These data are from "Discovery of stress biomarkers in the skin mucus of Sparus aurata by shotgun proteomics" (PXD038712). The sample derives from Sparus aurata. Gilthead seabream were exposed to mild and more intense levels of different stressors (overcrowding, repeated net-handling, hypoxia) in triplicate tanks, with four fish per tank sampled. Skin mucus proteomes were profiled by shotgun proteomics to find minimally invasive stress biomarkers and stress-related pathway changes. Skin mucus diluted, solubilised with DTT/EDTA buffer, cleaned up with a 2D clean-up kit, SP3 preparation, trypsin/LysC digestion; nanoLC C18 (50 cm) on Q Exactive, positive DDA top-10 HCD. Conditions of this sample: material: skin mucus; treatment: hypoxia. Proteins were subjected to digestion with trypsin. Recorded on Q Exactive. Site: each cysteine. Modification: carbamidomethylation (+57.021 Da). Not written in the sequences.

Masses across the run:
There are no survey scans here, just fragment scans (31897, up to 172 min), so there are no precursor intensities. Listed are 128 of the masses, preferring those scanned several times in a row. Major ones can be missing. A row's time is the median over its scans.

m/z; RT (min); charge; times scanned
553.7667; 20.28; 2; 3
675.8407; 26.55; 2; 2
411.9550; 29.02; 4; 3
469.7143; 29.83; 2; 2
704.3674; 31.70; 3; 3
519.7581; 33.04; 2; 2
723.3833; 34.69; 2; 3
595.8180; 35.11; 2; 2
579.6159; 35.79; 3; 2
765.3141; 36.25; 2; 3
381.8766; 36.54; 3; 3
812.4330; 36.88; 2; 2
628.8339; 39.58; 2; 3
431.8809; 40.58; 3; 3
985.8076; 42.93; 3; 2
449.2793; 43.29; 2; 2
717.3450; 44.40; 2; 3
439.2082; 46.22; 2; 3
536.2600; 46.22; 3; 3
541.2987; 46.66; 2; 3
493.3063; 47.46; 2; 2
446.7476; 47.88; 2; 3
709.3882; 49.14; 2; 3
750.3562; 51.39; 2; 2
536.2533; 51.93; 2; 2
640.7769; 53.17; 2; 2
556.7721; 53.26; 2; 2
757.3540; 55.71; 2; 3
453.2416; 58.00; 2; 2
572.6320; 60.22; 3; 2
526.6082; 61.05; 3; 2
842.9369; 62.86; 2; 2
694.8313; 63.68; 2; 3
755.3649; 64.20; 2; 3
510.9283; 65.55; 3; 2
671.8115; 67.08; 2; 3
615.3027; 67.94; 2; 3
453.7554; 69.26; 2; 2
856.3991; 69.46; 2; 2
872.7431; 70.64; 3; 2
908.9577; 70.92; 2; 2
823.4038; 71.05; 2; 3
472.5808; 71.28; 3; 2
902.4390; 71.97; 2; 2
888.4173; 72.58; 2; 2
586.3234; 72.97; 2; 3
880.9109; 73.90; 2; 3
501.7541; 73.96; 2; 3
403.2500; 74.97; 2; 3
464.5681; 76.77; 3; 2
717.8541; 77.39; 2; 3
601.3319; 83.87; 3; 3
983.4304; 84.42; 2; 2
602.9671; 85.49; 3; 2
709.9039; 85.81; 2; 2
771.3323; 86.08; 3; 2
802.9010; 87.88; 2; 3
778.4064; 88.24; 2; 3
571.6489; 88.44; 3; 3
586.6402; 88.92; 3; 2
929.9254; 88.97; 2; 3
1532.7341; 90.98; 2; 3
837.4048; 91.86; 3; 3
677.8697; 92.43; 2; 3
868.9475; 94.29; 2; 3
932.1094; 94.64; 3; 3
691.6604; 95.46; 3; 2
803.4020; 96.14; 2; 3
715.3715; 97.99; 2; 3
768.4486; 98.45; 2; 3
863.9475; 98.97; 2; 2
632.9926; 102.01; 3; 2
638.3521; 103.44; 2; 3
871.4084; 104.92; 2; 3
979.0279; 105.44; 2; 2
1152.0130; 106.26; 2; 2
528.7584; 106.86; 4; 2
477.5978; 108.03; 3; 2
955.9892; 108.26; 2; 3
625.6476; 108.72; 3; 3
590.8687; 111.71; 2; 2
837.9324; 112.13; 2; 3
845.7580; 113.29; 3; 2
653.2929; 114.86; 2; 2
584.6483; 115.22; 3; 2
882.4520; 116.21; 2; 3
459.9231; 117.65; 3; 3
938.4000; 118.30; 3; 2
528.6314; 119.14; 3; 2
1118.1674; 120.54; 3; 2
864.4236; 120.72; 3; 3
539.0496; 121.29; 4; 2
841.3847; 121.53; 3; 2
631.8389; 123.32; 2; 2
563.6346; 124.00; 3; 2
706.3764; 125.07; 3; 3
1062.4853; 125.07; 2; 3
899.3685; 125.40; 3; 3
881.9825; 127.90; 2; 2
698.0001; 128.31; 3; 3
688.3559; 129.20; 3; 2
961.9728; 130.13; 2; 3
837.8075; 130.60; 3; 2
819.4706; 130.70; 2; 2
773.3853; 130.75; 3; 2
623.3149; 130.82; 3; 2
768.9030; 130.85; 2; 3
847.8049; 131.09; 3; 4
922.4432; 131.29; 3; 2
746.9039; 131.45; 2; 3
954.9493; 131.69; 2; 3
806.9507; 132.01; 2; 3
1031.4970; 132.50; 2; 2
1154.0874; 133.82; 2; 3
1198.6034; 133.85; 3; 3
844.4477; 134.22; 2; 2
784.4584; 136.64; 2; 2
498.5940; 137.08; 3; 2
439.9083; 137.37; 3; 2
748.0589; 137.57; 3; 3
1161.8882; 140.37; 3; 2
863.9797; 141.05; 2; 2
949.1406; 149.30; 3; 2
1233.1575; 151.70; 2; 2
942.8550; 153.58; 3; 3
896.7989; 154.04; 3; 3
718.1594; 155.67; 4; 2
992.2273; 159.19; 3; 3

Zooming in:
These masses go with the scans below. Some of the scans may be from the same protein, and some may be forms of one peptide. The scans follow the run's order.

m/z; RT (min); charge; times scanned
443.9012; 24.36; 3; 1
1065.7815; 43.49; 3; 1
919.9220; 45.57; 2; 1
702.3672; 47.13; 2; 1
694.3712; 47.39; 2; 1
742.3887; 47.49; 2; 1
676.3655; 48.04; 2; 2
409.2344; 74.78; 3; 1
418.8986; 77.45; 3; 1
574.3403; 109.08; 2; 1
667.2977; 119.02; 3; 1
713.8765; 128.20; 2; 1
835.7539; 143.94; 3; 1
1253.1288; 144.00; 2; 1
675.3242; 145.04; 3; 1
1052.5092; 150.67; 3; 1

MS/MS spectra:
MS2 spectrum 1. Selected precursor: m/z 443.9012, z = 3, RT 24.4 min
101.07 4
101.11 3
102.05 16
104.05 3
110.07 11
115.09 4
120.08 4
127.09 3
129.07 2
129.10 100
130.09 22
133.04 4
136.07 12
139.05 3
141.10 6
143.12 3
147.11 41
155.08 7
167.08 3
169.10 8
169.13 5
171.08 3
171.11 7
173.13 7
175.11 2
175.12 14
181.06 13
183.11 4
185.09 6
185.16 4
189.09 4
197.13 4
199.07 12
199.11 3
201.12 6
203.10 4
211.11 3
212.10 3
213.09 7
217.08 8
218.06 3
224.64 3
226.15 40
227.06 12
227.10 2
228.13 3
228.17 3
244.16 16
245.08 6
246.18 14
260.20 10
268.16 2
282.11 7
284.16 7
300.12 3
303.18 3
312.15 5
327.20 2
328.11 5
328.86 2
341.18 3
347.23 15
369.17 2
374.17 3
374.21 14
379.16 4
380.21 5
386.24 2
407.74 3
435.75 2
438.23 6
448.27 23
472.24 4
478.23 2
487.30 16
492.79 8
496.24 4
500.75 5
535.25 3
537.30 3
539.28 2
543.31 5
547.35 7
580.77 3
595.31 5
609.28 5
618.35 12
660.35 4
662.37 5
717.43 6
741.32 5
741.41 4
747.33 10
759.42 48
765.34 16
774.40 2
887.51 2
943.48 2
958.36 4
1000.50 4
Best candidate: EDTPKPDVTTVK, very high
Assigned peaks:
147.11  y1 +K
246.18  y2 +V
347.23  y3 +T
448.27  y4 +T
224.64  y4²⁺
662.37  y6 +DV
759.42  y7 +P
380.21  y7²⁺
887.51  y8 +K
492.79  y9²⁺ +P
328.86  y9³⁺
543.31  y10²⁺ +T
245.08  b2 +ED
129.10  y1-H2O
130.09  y1-NH3
228.17  y2-H2O
741.41  y7-H2O
435.75  y8-NH3²⁺
227.06  b2-H2O
328.11  b3-H2O
765.34  b7-H2O
102.05  a1
217.08  a2
312.15  internal-PDV
327.20  internal-TPK
341.18  internal-KPD
438.23  internal-PKPD
537.30  internal-PKPDV
101.11  imm K

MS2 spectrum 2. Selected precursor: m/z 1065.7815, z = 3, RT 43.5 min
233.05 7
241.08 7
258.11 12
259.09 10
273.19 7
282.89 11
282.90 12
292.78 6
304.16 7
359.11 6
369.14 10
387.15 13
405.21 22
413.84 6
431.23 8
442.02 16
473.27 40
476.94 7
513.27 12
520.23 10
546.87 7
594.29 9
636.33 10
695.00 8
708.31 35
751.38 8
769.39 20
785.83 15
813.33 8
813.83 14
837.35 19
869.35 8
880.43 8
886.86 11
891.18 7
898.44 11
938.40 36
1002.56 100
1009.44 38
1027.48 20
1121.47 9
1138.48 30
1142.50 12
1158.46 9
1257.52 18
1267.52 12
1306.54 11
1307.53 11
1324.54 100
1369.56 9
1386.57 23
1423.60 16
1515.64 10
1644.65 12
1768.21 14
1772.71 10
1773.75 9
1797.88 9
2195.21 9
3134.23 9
Best candidate: EVQRQQEEDDEQEEVGEEATESTDTER, very high
Assigned peaks:
304.16  y2 +ER
405.21  y3 +T
520.23  y4 +D
708.31  y6 +ST
837.35  y7 +E
938.40  y8 +T
1009.44  y9 +A
1138.48  y10 +E
1267.52  y11 +E
1324.54  y12 +G
1423.60  y13 +V
513.27  b4
769.39  b6 +QQ
898.44  b7 +E
1027.48  b8 +E
1142.50  b9 +D
1257.52  b10 +D
1386.57  b11 +E
1772.71  b14 +QEE
886.86  b14²⁺
1306.54  y12-H2O
751.38  b6-H2O
880.43  b7-H2O
813.33  b13-H2O²⁺
813.83  b13-NH3²⁺
241.08  internal-EE-H2O
258.11  internal-QE
259.09  internal-EE
369.14  internal-QEE-H2O
387.15  internal-QEE

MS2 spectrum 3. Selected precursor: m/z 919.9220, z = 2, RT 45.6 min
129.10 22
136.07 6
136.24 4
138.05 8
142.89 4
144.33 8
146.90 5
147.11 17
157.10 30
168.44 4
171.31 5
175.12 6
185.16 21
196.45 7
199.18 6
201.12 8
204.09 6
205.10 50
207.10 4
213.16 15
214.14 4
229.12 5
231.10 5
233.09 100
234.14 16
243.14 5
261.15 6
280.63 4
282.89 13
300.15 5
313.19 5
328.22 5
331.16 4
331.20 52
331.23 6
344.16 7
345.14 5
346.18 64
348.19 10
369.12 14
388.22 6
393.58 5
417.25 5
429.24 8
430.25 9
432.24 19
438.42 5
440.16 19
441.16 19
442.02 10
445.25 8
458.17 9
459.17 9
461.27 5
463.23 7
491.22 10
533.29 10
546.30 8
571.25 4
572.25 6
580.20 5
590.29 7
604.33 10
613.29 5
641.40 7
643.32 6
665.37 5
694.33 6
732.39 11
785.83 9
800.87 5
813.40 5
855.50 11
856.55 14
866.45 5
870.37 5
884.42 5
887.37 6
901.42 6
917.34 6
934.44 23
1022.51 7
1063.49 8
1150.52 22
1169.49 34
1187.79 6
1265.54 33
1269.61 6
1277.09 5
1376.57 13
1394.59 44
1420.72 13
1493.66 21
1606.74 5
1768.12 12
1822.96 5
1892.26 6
Best candidate: TMLVEDSESDQATTPSK, very high
Assigned peaks:
147.11  y1 +K
234.14  y2 +S
331.20  y3 +P
432.24  y4 +T
533.29  y5 +T
604.33  y6 +A
732.39  y7 +Q
934.44  y9 +SD
1063.49  y10 +E
1150.52  y11 +S
1265.54  y12 +D
1394.59  y13 +E
1493.66  y14 +V
1606.74  y15 +L
233.09  b2 +TM
346.18  b3 +L
445.25  b4 +V
129.10  y1-H2O
313.19  y3-H2O
1376.57  y13-H2O
887.37  b8-H2O
205.10  a2
417.25  a4
185.16  internal-LV-CO
201.12  internal-VE-CO
213.16  internal-LV
229.12  internal-VE
300.15  internal-TTP

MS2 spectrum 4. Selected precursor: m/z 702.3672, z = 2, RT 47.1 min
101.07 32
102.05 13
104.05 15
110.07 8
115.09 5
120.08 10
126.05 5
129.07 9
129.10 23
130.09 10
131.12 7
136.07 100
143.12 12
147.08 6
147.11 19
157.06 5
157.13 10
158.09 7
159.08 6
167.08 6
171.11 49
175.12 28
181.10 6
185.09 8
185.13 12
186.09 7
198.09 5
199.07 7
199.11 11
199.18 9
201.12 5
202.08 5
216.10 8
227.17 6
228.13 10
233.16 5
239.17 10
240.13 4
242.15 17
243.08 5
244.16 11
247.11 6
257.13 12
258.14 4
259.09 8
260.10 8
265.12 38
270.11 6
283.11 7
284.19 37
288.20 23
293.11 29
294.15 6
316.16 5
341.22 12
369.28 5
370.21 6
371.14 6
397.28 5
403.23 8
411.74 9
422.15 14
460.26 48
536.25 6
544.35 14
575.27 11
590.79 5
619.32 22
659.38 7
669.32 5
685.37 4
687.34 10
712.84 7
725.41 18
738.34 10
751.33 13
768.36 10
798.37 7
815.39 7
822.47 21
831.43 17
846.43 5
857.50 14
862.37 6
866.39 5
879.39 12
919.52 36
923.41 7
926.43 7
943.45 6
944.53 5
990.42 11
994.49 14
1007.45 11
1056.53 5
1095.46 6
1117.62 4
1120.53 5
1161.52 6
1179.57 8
Best candidate: VALLQQSQNQM[+15.9949]K, very high
Assigned peaks:
147.11  y1 +K
294.15  y2 +M[+15.9949]
536.25  y4 +NQ
751.33  y6 +SQ
879.39  y7 +Q
1007.45  y8 +Q
1120.53  y9 +L
171.11  b2 +VA
284.19  b3 +L
397.28  b4 +L
129.10  y1-H2O
130.09  y1-NH3
687.34  y6-CH4SO
815.39  y7-CH4SO
862.37  y7-NH3
943.45  y8-CH4SO
990.42  y8-NH3
1056.53  y9-CH4SO
143.12  a2
369.28  a4
101.07  imm Q
104.05  imm M

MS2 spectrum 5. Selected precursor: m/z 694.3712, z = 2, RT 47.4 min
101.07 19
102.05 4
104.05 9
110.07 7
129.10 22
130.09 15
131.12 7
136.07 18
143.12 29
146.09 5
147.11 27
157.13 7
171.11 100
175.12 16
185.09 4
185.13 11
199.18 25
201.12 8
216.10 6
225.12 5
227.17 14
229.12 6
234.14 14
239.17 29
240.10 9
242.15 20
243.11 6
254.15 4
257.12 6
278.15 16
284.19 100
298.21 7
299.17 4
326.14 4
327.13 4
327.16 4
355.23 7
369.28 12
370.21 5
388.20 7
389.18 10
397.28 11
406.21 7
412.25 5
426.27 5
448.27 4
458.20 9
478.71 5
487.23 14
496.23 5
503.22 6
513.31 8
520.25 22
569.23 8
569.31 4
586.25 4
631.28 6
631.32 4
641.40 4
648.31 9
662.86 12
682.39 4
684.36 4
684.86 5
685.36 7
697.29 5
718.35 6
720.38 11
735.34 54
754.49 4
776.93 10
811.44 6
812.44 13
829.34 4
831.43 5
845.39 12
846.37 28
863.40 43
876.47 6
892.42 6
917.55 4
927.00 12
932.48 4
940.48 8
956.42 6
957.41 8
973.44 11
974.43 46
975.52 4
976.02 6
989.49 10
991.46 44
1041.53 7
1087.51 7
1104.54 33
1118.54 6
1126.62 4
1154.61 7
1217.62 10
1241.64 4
Relative to scan 4, the neutral mass is about 15.99 Da lighter. Recurring here: that scan's b2, b3, b4 and y1. Shifted by that mass: scan 4's y2 to 278.15, y4 to 520.25, y6 to 735.34, y7 to 863.40, y8 to 991.46.
Best candidate: VALLQQSQNQMK, very high
Assigned peaks:
147.11  y1 +K
278.15  y2 +M
406.21  y3 +Q
520.25  y4 +N
648.31  y5 +Q
735.34  y6 +S
863.40  y7 +Q
991.46  y8 +Q
496.23  y8²⁺
1104.54  y9 +L
1217.62  y10 +L
171.11  b2 +VA
284.19  b3 +L
397.28  b4 +L
129.10  y1-H2O
130.09  y1-NH3
388.20  y3-H2O
389.18  y3-NH3
503.22  y4-NH3
631.28  y5-NH3
845.39  y7-H2O
846.37  y7-NH3
973.44  y8-H2O
974.43  y8-NH3
487.23  y8-H2O²⁺
1087.51  y9-NH3
143.12  a2
369.28  a4
685.36  precursor-H2O²⁺
157.13  internal-AL-CO
185.13  internal-AL
199.18  internal-LL-CO
216.10  internal-QS
227.17  internal-LL
242.15  internal-LQ
243.11  internal-QN
257.12  internal-QQ
298.21  internal-ALL
355.23  internal-LLQ
370.21  internal-LQQ
426.27  internal-ALLQ
458.20  internal-QSQN
101.07  imm Q
104.05  imm M

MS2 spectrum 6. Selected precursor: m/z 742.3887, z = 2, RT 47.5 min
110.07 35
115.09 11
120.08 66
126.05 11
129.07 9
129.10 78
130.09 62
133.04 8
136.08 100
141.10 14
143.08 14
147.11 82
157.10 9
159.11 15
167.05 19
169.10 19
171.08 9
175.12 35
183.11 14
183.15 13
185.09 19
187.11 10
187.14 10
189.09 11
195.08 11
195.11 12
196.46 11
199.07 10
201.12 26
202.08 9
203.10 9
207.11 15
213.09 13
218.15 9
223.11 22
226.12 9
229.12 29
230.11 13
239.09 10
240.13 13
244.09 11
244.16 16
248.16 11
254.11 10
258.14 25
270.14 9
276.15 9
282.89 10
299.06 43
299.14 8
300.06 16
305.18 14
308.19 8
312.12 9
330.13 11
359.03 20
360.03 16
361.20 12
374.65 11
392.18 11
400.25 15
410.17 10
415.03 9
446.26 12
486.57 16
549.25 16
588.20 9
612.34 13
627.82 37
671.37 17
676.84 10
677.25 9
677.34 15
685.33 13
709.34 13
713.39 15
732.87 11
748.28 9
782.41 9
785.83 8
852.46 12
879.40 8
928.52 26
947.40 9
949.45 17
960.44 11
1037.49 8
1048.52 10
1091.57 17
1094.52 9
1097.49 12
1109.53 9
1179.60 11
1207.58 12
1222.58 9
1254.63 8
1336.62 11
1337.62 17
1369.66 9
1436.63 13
Best candidate: LDYYTRPQGLEK isolated at M+1, very high
Assigned peaks:
147.11  y1 +K
276.15  y2 +E
446.26  y4 +GL
671.37  y6 +PQ
928.52  y8 +TR
1091.57  y9 +Y
1254.63  y10 +Y
627.82  y10²⁺
1369.66  y11 +D
685.33  y11²⁺
229.12  b2 +LD
392.18  b3 +Y
1037.49  b8
1094.52  b9 +G
1207.58  b10 +L
1336.62  b11 +E
129.10  y1-H2O
130.09  y1-NH3
258.14  y2-H2O
201.12  a2
1179.60  a10
732.87  precursor-H2O²⁺
136.08  imm Y
1337.62  b11 iso1

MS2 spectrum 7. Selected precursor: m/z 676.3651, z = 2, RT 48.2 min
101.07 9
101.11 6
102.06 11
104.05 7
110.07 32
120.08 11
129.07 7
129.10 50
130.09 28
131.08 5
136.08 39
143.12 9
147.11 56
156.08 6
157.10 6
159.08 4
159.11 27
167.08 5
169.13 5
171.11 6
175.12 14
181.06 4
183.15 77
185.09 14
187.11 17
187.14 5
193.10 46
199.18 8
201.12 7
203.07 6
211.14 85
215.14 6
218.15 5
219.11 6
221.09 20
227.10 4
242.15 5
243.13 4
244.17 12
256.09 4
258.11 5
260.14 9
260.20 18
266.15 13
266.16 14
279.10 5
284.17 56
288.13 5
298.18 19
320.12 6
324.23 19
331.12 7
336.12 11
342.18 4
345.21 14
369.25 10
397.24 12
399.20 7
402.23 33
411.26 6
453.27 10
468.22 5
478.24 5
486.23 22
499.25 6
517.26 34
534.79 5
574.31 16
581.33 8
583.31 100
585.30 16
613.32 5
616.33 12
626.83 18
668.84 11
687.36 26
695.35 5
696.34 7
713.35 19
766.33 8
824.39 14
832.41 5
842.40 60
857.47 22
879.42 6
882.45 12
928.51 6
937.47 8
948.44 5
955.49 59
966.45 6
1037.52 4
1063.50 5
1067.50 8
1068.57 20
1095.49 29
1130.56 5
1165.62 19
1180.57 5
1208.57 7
Best candidate: VSPLIEQVSDHK, very high
Assigned peaks:
147.11  y1 +K
284.17  y2 +H
399.20  y3 +D
486.23  y4 +S
585.30  y5 +V
713.35  y6 +Q
842.40  y7 +E
955.49  y8 +I
478.24  y8²⁺
534.79  y9²⁺ +L
1165.62  y10 +P
583.31  y10²⁺
626.83  y11²⁺ +S
187.11  b2 +VS
397.24  b4 +PL
129.10  y1-H2O
130.09  y1-NH3
266.16  y2-H2O
468.22  y4-H2O
695.35  y6-H2O
824.39  y7-H2O
937.47  y8-H2O
574.31  y10-H2O²⁺
266.15  b3-H2O
159.11  a2
369.25  a4
157.10  internal-SP-CO
167.08  internal-SP-H2O
183.15  internal-PL-CO
185.09  internal-SP
203.07  internal-SD
211.14  internal-PL
215.14  internal-IE-CO
243.13  internal-IE
258.11  internal-EQ
298.18  internal-SPL
324.23  internal-PLI
411.26  internal-SPLI
453.27  internal-PLIE
581.33  internal-PLIEQ
101.07  imm Q
101.11  imm K
102.06  imm E
110.07  imm H
Probably mixed in: GYDSAGIAVDGPTK (2+, m/z 675.83): b2 221.09, b3 336.12, y3 345.21, y4 402.23, y5 517.26, y6 616.33, y7 687.36, y9 857.47, y10 928.51, y12 1130.56

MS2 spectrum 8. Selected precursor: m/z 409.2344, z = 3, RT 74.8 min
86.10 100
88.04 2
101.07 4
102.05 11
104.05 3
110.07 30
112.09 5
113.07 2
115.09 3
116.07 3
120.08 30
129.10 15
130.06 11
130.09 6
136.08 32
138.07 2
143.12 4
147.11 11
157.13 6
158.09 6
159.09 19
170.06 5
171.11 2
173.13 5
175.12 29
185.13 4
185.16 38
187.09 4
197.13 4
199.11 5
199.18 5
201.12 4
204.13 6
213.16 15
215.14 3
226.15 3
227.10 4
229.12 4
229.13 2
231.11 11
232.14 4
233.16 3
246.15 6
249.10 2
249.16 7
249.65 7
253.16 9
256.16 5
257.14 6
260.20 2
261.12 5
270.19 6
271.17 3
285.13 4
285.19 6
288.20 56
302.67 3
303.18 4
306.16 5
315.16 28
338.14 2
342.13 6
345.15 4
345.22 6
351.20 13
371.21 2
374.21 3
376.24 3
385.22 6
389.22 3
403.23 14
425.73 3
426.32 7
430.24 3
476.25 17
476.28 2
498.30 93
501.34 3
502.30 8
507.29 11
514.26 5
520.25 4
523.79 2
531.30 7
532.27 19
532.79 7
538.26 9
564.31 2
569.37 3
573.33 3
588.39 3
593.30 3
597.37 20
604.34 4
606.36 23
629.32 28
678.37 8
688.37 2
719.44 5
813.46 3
Best candidate: IRLDVPEDLR, very high
Assigned peaks:
175.12  y1 +R
288.20  y2 +L
403.23  y3 +D
532.27  y4 +E
629.32  y5 +P
315.16  y5²⁺
270.19  b2 +IR
498.30  b4 +LD
249.65  b4²⁺
597.37  b5 +V
158.09  y1-NH3
271.17  y2-NH3
385.22  y3-H2O
514.26  y4-H2O
306.16  y5-H2O²⁺
253.16  b2-NH3
569.37  a5
197.13  internal-VP
199.11  internal-PE-CO
201.12  internal-LD-CO
227.10  internal-PE
229.12  internal-LD
342.13  internal-PED
86.10  imm L/I
88.04  imm D
102.05  imm E
112.09  imm R-NH3
Probably mixed in: KPYIWEYAR (3+, m/z 409.22): b2 226.15, y2 246.15, b3 389.22, b4 502.30, y4 538.26, b5 688.37

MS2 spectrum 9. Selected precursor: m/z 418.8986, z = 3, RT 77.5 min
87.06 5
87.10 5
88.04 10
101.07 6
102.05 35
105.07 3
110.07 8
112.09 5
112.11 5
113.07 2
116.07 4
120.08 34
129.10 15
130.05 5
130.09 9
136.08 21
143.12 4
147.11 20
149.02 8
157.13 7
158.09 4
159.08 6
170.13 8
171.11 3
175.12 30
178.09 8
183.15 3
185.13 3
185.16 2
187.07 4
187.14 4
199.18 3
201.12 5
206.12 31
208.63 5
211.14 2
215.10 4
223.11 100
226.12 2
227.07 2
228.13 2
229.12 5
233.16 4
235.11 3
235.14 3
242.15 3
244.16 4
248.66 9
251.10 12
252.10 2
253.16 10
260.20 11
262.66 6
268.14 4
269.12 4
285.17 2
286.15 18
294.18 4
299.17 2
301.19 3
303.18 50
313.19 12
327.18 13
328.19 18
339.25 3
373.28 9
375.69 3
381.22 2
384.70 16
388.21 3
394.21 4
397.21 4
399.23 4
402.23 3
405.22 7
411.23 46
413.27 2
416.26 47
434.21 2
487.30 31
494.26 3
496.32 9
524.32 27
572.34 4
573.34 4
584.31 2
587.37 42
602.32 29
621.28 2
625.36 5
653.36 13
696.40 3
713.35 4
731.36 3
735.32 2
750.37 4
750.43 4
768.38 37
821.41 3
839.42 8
Best candidate: [-17.0265]-QLARRCAQLR, low; or [-17.0265]-QLARRCALQR, very low
These differ by one swap of neighbours.
Assigned peaks for the first candidate:
175.12  y1 +R
416.26  y3 +QL
208.63  y3²⁺
487.30  y4 +A
572.34  y9²⁺
768.38  b6
384.70  b6²⁺
839.42  b7 +A
158.09  y1-NH3
399.23  y3-NH3
750.37  b6-H2O
375.69  b6-H2O²⁺
821.41  b7-H2O
101.07  imm Q
112.09  imm R-NH3
Probably mixed in: AGVAPLAVAVTGPK (3+, m/z 417.59): y1 147.11, b3 228.13, y2 244.16, b4 299.17, y3 301.19, y4 402.23

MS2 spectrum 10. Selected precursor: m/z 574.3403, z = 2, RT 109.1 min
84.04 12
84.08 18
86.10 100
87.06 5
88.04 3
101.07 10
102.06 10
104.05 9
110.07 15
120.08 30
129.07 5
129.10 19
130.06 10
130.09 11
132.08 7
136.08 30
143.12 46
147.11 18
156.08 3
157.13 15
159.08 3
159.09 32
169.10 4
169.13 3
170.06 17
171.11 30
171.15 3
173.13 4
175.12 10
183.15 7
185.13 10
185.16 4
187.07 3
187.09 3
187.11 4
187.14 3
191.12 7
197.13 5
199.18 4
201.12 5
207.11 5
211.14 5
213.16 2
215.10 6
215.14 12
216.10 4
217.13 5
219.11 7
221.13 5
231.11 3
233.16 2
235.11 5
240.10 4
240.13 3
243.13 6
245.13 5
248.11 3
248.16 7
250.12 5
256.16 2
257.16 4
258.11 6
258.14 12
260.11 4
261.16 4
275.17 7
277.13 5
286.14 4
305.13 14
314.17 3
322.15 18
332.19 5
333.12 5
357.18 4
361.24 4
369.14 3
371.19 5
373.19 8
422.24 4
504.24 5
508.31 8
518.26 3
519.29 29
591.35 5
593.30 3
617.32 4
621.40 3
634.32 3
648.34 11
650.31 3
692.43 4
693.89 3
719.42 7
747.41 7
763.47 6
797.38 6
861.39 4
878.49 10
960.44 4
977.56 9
Best candidate: AVVDAAIFLTK, very high
Assigned peaks:
147.11  y1 +K
248.16  y2 +T
361.24  y3 +L
508.31  y4 +F
621.40  y5 +I
692.43  y6 +A
763.47  y7 +A
878.49  y8 +D
977.56  y9 +V
171.11  b2 +AV
129.10  y1-H2O
130.09  y1-NH3
143.12  a2
256.16  internal-AAI
258.11  internal-DAA
286.14  internal-VDA
314.17  internal-VVD
357.18  internal-VDAA
371.19  internal-DAAI
84.08  imm K-NH3
86.10  imm L/I
88.04  imm D
120.08  imm F
Probably mixed in: WYYDPFQK (2+, m/z 573.77): y2 275.17, y3 422.24, y4 519.29, y5 634.32, y6 797.38, y7 960.44

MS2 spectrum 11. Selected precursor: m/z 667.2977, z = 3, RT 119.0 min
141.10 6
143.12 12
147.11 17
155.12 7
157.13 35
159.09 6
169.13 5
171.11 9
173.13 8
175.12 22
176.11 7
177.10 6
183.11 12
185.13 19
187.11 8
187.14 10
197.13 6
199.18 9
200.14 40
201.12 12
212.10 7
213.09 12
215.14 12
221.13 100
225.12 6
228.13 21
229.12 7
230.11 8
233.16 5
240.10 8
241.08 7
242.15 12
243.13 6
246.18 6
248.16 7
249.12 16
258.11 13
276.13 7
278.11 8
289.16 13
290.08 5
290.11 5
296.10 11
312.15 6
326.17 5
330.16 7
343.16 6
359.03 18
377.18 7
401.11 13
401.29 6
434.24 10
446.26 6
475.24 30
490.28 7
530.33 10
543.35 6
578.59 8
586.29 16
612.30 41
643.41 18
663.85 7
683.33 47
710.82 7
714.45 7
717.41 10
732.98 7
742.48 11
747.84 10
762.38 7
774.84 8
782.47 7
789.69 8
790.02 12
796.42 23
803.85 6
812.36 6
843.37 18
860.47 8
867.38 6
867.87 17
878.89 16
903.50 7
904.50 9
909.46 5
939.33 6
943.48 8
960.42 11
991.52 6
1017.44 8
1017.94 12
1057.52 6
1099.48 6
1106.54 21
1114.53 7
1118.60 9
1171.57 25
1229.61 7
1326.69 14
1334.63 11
Best candidate: TFQECYGGNFLAHWNR, very high
Assigned peaks:
175.12  y1 +R
289.16  y2 +N
475.24  y3 +W
612.30  y4 +H
683.33  y5 +A
796.42  y6 +L
943.48  y7 +F
1057.52  y8 +N
1171.57  y10 +GG
586.29  y10²⁺
1334.63  y11 +Y
747.84  y12²⁺ +C
812.36  y13²⁺ +E
249.12  b2 +TF
377.18  b3 +Q
803.85  y13-NH3²⁺
867.38  y14-H2O²⁺
867.87  y14-NH3²⁺
221.13  a2
278.11  internal-YGG
159.09  imm W

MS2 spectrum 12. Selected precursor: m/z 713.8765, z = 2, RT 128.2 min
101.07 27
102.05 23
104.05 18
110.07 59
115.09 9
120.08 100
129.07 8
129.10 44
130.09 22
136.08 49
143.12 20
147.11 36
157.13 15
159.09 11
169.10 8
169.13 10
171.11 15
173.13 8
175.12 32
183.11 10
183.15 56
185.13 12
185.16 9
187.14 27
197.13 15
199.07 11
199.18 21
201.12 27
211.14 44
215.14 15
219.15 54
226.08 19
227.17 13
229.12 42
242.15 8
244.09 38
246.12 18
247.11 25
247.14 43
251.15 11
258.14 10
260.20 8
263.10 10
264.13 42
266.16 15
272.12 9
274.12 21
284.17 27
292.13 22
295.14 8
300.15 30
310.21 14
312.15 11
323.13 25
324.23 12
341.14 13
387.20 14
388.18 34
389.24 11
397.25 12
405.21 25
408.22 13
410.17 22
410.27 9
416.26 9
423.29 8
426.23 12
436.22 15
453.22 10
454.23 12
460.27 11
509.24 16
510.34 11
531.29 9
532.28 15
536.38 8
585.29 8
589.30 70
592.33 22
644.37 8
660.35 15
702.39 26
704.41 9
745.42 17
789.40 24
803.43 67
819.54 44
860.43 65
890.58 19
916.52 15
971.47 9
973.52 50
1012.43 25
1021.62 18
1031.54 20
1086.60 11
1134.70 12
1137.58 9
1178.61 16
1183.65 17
Best candidate: ENPLLAEAEALEK, very high
Assigned peaks:
147.11  y1 +K
389.24  y3 +LE
460.27  y4 +A
660.35  y6 +AE
789.40  y7 +E
860.43  y8 +A
973.52  y9 +L
1086.60  y10 +L
1183.65  y11 +P
592.33  y11²⁺
244.09  b2 +EN
341.14  b3 +P
454.23  b4 +L
129.10  y1-H2O
130.09  y1-NH3
258.14  y2-H2O
226.08  b2-H2O
323.13  b3-H2O
436.22  b4-H2O
102.05  a1
426.23  a4
272.12  internal-AEA
324.23  internal-PLL

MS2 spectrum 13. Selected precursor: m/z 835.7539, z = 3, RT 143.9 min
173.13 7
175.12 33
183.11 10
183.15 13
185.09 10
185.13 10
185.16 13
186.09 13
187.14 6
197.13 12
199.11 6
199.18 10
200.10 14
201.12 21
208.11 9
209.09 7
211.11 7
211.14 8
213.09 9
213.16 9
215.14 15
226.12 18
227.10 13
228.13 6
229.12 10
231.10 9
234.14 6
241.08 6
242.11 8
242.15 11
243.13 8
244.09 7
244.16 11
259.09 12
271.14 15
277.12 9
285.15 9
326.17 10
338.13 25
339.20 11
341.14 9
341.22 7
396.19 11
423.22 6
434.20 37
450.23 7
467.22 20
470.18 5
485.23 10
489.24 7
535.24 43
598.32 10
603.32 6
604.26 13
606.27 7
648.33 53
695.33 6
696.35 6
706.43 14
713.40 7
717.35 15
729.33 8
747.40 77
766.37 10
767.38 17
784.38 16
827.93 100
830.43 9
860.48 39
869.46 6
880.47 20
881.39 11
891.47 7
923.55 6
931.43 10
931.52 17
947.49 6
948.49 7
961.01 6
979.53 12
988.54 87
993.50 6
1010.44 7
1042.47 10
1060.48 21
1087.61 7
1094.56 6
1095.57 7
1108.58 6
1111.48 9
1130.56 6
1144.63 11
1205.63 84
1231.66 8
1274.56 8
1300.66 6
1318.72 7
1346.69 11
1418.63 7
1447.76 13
Best candidate: EVGQALDAFEVDSGVGAIVITGSDR, very high
Assigned peaks:
175.12  y1 +R
434.20  y4 +GSD
535.24  y5 +T
648.33  y6 +I
747.40  y7 +V
860.48  y8 +I
988.54  y10 +GA
1087.61  y11 +V
1144.63  y12 +G
1231.66  y13 +S
1346.69  y14 +D
229.12  b2 +EV
485.23  b5 +GQA
598.32  b6 +L
784.38  b8 +DA
1060.48  b10 +FE
1418.63  b14
209.09  y4-NH3²⁺
1130.56  y23-NH3²⁺
211.11  b2-H2O
396.19  b4-H2O
467.22  b5-H2O
695.33  b7-H2O
766.37  b8-H2O
1042.47  b10-H2O
201.12  a2
185.13  internal-AL
185.16  internal-IV-CO
186.09  internal-GQ
187.14  internal-IT-CO
197.13  internal-IT-H2O
213.16  internal-IV
215.14  internal-IT
228.13  internal-VGA
242.15  internal-GAI
277.12  internal-FE
285.15  internal-VGQ
341.22  internal-VGAI
Probably mixed in: GAAAIFMM[+15.9949]QLDDHLGGSPIQYTEFQNEESK (4+, m/z 836.64): b3 200.10, y2 234.14, b4 271.14, y5 606.27, y7 881.39, y8 1010.44, y9 1111.48

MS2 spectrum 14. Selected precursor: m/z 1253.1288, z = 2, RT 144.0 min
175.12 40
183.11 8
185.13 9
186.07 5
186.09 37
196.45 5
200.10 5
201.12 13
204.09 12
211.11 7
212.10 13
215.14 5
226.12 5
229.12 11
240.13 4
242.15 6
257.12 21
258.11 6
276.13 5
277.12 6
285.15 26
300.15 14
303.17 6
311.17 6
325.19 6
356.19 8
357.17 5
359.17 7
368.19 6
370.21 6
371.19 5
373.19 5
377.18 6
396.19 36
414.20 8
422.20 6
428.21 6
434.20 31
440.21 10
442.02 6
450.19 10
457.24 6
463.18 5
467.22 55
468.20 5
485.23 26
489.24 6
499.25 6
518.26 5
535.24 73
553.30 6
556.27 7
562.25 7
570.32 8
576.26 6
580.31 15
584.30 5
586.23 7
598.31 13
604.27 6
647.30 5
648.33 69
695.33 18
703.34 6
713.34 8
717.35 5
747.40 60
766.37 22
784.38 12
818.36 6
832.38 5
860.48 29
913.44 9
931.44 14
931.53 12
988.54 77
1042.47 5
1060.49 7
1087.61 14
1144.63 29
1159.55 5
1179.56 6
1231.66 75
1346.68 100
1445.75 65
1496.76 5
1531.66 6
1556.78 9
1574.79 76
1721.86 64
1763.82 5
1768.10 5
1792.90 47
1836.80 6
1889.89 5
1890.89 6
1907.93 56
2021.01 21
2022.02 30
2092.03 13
The same neutral mass as scan 13, in a different charge state and at about the same time. Recurring here: scan 13's y6, y7, y8, y10, y11, y12, y13 and y14.
Best candidate: EVGQALDAFEVDSGVGAIVITGSDR, very high
Assigned peaks:
175.12  y1 +R
377.18  y3 +SD
434.20  y4 +G
535.24  y5 +T
648.33  y6 +I
747.40  y7 +V
860.48  y8 +I
988.54  y10 +GA
1087.61  y11 +V
1144.63  y12 +G
1231.66  y13 +S
1346.68  y14 +D
1445.75  y15 +V
1574.79  y16 +E
1721.86  y17 +F
1792.90  y18 +A
1907.93  y19 +D
2021.01  y20 +L
2092.03  y21 +A
229.12  b2 +EV
414.20  b4 +GQ
485.23  b5 +A
598.31  b6 +L
713.34  b7 +D
784.38  b8 +A
1060.49  b10 +FE
1159.55  b11 +V
1556.78  y16-H2O
1890.89  y19-NH3
211.11  b2-H2O
396.19  b4-H2O
467.22  b5-H2O
468.20  b5-NH3
580.31  b6-H2O
695.33  b7-H2O
766.37  b8-H2O
913.44  b9-H2O
1042.47  b10-H2O
201.12  a2
457.24  a5
570.32  a6
185.13  internal-AL
186.09  internal-GQ
200.10  internal-QA
215.14  internal-IT
242.15  internal-GAI
257.12  internal-GQA
277.12  internal-FE
285.15  internal-VGQ
300.15  internal-ALD
356.19  internal-VGQA
370.21  internal-GQAL
371.19  internal-ALDA
428.21  internal-QALD
463.18  internal-DAFE
2022.02  y20 iso1

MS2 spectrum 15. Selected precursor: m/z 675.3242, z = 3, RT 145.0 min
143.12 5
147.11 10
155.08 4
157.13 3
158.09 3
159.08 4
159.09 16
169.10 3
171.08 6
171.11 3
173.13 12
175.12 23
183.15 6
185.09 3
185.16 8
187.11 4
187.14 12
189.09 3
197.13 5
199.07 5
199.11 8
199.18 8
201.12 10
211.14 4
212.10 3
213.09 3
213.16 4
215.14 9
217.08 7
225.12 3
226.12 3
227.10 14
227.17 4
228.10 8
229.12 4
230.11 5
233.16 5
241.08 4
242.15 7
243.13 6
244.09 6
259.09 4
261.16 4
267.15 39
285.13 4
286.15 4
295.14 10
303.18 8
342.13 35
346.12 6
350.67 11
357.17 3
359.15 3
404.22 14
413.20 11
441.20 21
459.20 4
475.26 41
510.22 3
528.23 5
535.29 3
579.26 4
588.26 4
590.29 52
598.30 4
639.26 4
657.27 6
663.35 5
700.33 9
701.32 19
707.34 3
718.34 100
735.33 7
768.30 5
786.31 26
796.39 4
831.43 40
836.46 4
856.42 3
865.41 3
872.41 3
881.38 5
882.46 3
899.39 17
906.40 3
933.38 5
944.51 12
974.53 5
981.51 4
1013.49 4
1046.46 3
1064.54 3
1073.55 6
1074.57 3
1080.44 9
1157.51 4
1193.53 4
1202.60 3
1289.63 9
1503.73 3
Best candidate: FFPEDVSEELIQDATQR, very high
Assigned peaks:
175.12  y1 +R
303.18  y2 +Q
404.22  y3 +T
475.26  y4 +A
590.29  y5 +D
718.34  y6 +Q
831.43  y7 +I
944.51  y8 +L
1073.55  y9 +E
1202.60  y10 +E
1289.63  y11 +S
1503.73  y13 +DV
865.41  y15²⁺ +PE
295.14  b2 +FF
735.33  b6
1080.44  b9 +SEE
1193.53  b10 +L
158.09  y1-NH3
286.15  y2-NH3
700.33  y6-H2O
701.32  y6-NH3
350.67  y6-H2O²⁺
267.15  a2
707.34  a6
169.10  internal-VS-H2O
187.11  internal-VS
189.09  internal-SE-CO
199.07  internal-SE-H2O
199.11  internal-PE-CO
199.18  internal-LI-CO
212.10  internal-TQ-H2O
215.14  internal-EL-CO
217.08  internal-SE
225.12  internal-EL-H2O
227.10  internal-PE
227.17  internal-LI
230.11  internal-TQ
241.08  internal-EE-H2O
242.15  internal-IQ
243.13  internal-EL
244.09  internal-QD
259.09  internal-EE
342.13  internal-PED
346.12  internal-SEE
357.17  internal-IQD
441.20  internal-PEDV
459.20  internal-SEEL
528.23  internal-PEDVS
657.27  internal-PEDVSE

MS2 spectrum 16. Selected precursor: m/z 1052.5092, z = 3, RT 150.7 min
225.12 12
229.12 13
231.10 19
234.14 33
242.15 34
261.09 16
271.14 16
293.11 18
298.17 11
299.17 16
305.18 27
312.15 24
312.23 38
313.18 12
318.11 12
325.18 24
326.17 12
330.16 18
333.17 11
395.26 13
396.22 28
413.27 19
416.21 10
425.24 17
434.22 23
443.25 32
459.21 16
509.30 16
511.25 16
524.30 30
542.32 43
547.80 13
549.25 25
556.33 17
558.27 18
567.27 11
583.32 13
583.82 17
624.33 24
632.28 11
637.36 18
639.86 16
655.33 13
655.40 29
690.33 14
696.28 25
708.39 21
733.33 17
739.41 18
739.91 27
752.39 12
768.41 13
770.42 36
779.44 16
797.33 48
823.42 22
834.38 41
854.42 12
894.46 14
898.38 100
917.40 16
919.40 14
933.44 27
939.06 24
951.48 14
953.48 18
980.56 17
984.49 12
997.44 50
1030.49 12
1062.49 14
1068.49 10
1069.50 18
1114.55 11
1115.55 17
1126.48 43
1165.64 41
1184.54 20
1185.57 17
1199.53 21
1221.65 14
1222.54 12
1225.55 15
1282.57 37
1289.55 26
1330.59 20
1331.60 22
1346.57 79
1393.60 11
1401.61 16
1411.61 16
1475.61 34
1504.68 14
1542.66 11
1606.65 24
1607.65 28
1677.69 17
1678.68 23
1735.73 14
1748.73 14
Best candidate: VIVTEIDPINALQAAMEGYEVTTM[+15.9949]DEASK isolated at M+1, high
Assigned peaks:
234.14  y2 +SK
305.18  y3 +A
434.22  y4 +E
549.25  y5 +D
696.28  y6 +M[+15.9949]
797.33  y7 +T
898.38  y8 +T
997.44  y9 +V
1126.48  y10 +E
1289.55  y11 +Y
1346.57  y12 +G
1475.61  y13 +E
1606.65  y14 +M
1677.69  y15 +A
1748.73  y16 +A
312.23  b3 +VIV
413.27  b4 +T
542.32  b5 +E
655.40  b6 +I
770.42  b7 +D
980.56  b9 +PI
1165.64  b11 +NA
416.21  y4-H2O
632.28  y6-CH4SO
733.33  y7-CH4SO
834.38  y8-CH4SO
933.44  y9-CH4SO
1062.49  y10-CH4SO
1225.55  y11-CH4SO
1282.57  y12-CH4SO
1411.61  y13-CH4SO
395.26  b4-H2O
524.30  b5-H2O
229.12  internal-ID
231.10  internal-TE
242.15  internal-LQ
261.09  internal-ME
271.14  internal-QAA
293.11  internal-YE
299.17  internal-INA
312.15  internal-VTE-H2O
313.18  internal-ALQ
318.11  internal-MEG
325.18  internal-PIN
326.17  internal-IDP
330.16  internal-VTE
396.22  internal-PINA
443.25  internal-IVTE
459.21  internal-TEID
509.30  internal-PINAL
637.36  internal-PINALQ
1607.65  y14 iso1
1678.68  y15 iso1

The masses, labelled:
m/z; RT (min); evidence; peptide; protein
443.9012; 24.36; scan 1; EDTPKPDVTTVK; THUMPD1
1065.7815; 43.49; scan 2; EVQRQQEEDDEQEEVGEEATESTDTER; MTMR6
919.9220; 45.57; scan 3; TMLVEDSESDQATTPSK; MAP4K4
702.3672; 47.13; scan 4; VALLQQSQNQM[+15.9949]K; MSN
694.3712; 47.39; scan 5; VALLQQSQNQMK; MSN
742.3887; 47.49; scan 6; LDYYTRPQGLEK isolated at M+1; ANKMY2
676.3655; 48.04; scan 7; VSPLIEQVSDHK; PDIA5
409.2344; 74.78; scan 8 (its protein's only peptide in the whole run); IRLDVPEDLR; FMR1 (rests on one peptide)
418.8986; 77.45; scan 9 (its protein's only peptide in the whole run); [-17.0265]-QLARRCAQLR (uncertain); gemin2, if the peptide is right (rests on one peptide)
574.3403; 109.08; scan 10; AVVDAAIFLTK; MTMR6
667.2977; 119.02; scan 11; TFQECYGGNFLAHWNR; ECH
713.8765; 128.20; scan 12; ENPLLAEAEALEK; ANKMY2
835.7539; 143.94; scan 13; EVGQALDAFEVDSGVGAIVITGSDR; ECH
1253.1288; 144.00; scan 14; EVGQALDAFEVDSGVGAIVITGSDR; ECH
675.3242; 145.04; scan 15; FFPEDVSEELIQDATQR; MSN
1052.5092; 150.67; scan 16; VIVTEIDPINALQAAMEGYEVTTM[+15.9949]DEASK isolated at M+1; AHCY

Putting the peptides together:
- Scans 2 and 10: 2 peptides of Myotubularin related protein 6 (MTMR6, A0A671WC50). These scans cover residues 325-335 and 596-622 of its 667 residues.
- Scans 4, 5 and 15: 2 peptides of Moesin a (MSN, A0A671WQX7). These scans cover residues 100-116 and 417-428 of its 595 residues.
- Scans 6 and 12: 2 peptides of Ankyrin repeat and MYND domain-containing protein 2 (ANKMY2, A0A671USC8). These scans cover residues 141-152 and 184-196 of its 431 residues.
- Scans 11, 13 and 14: 2 peptides of Enoyl-CoA hydratase, mitochondrial (ECH, M9P050). These scans cover residues 69-93 and 108-123 of its 291 residues.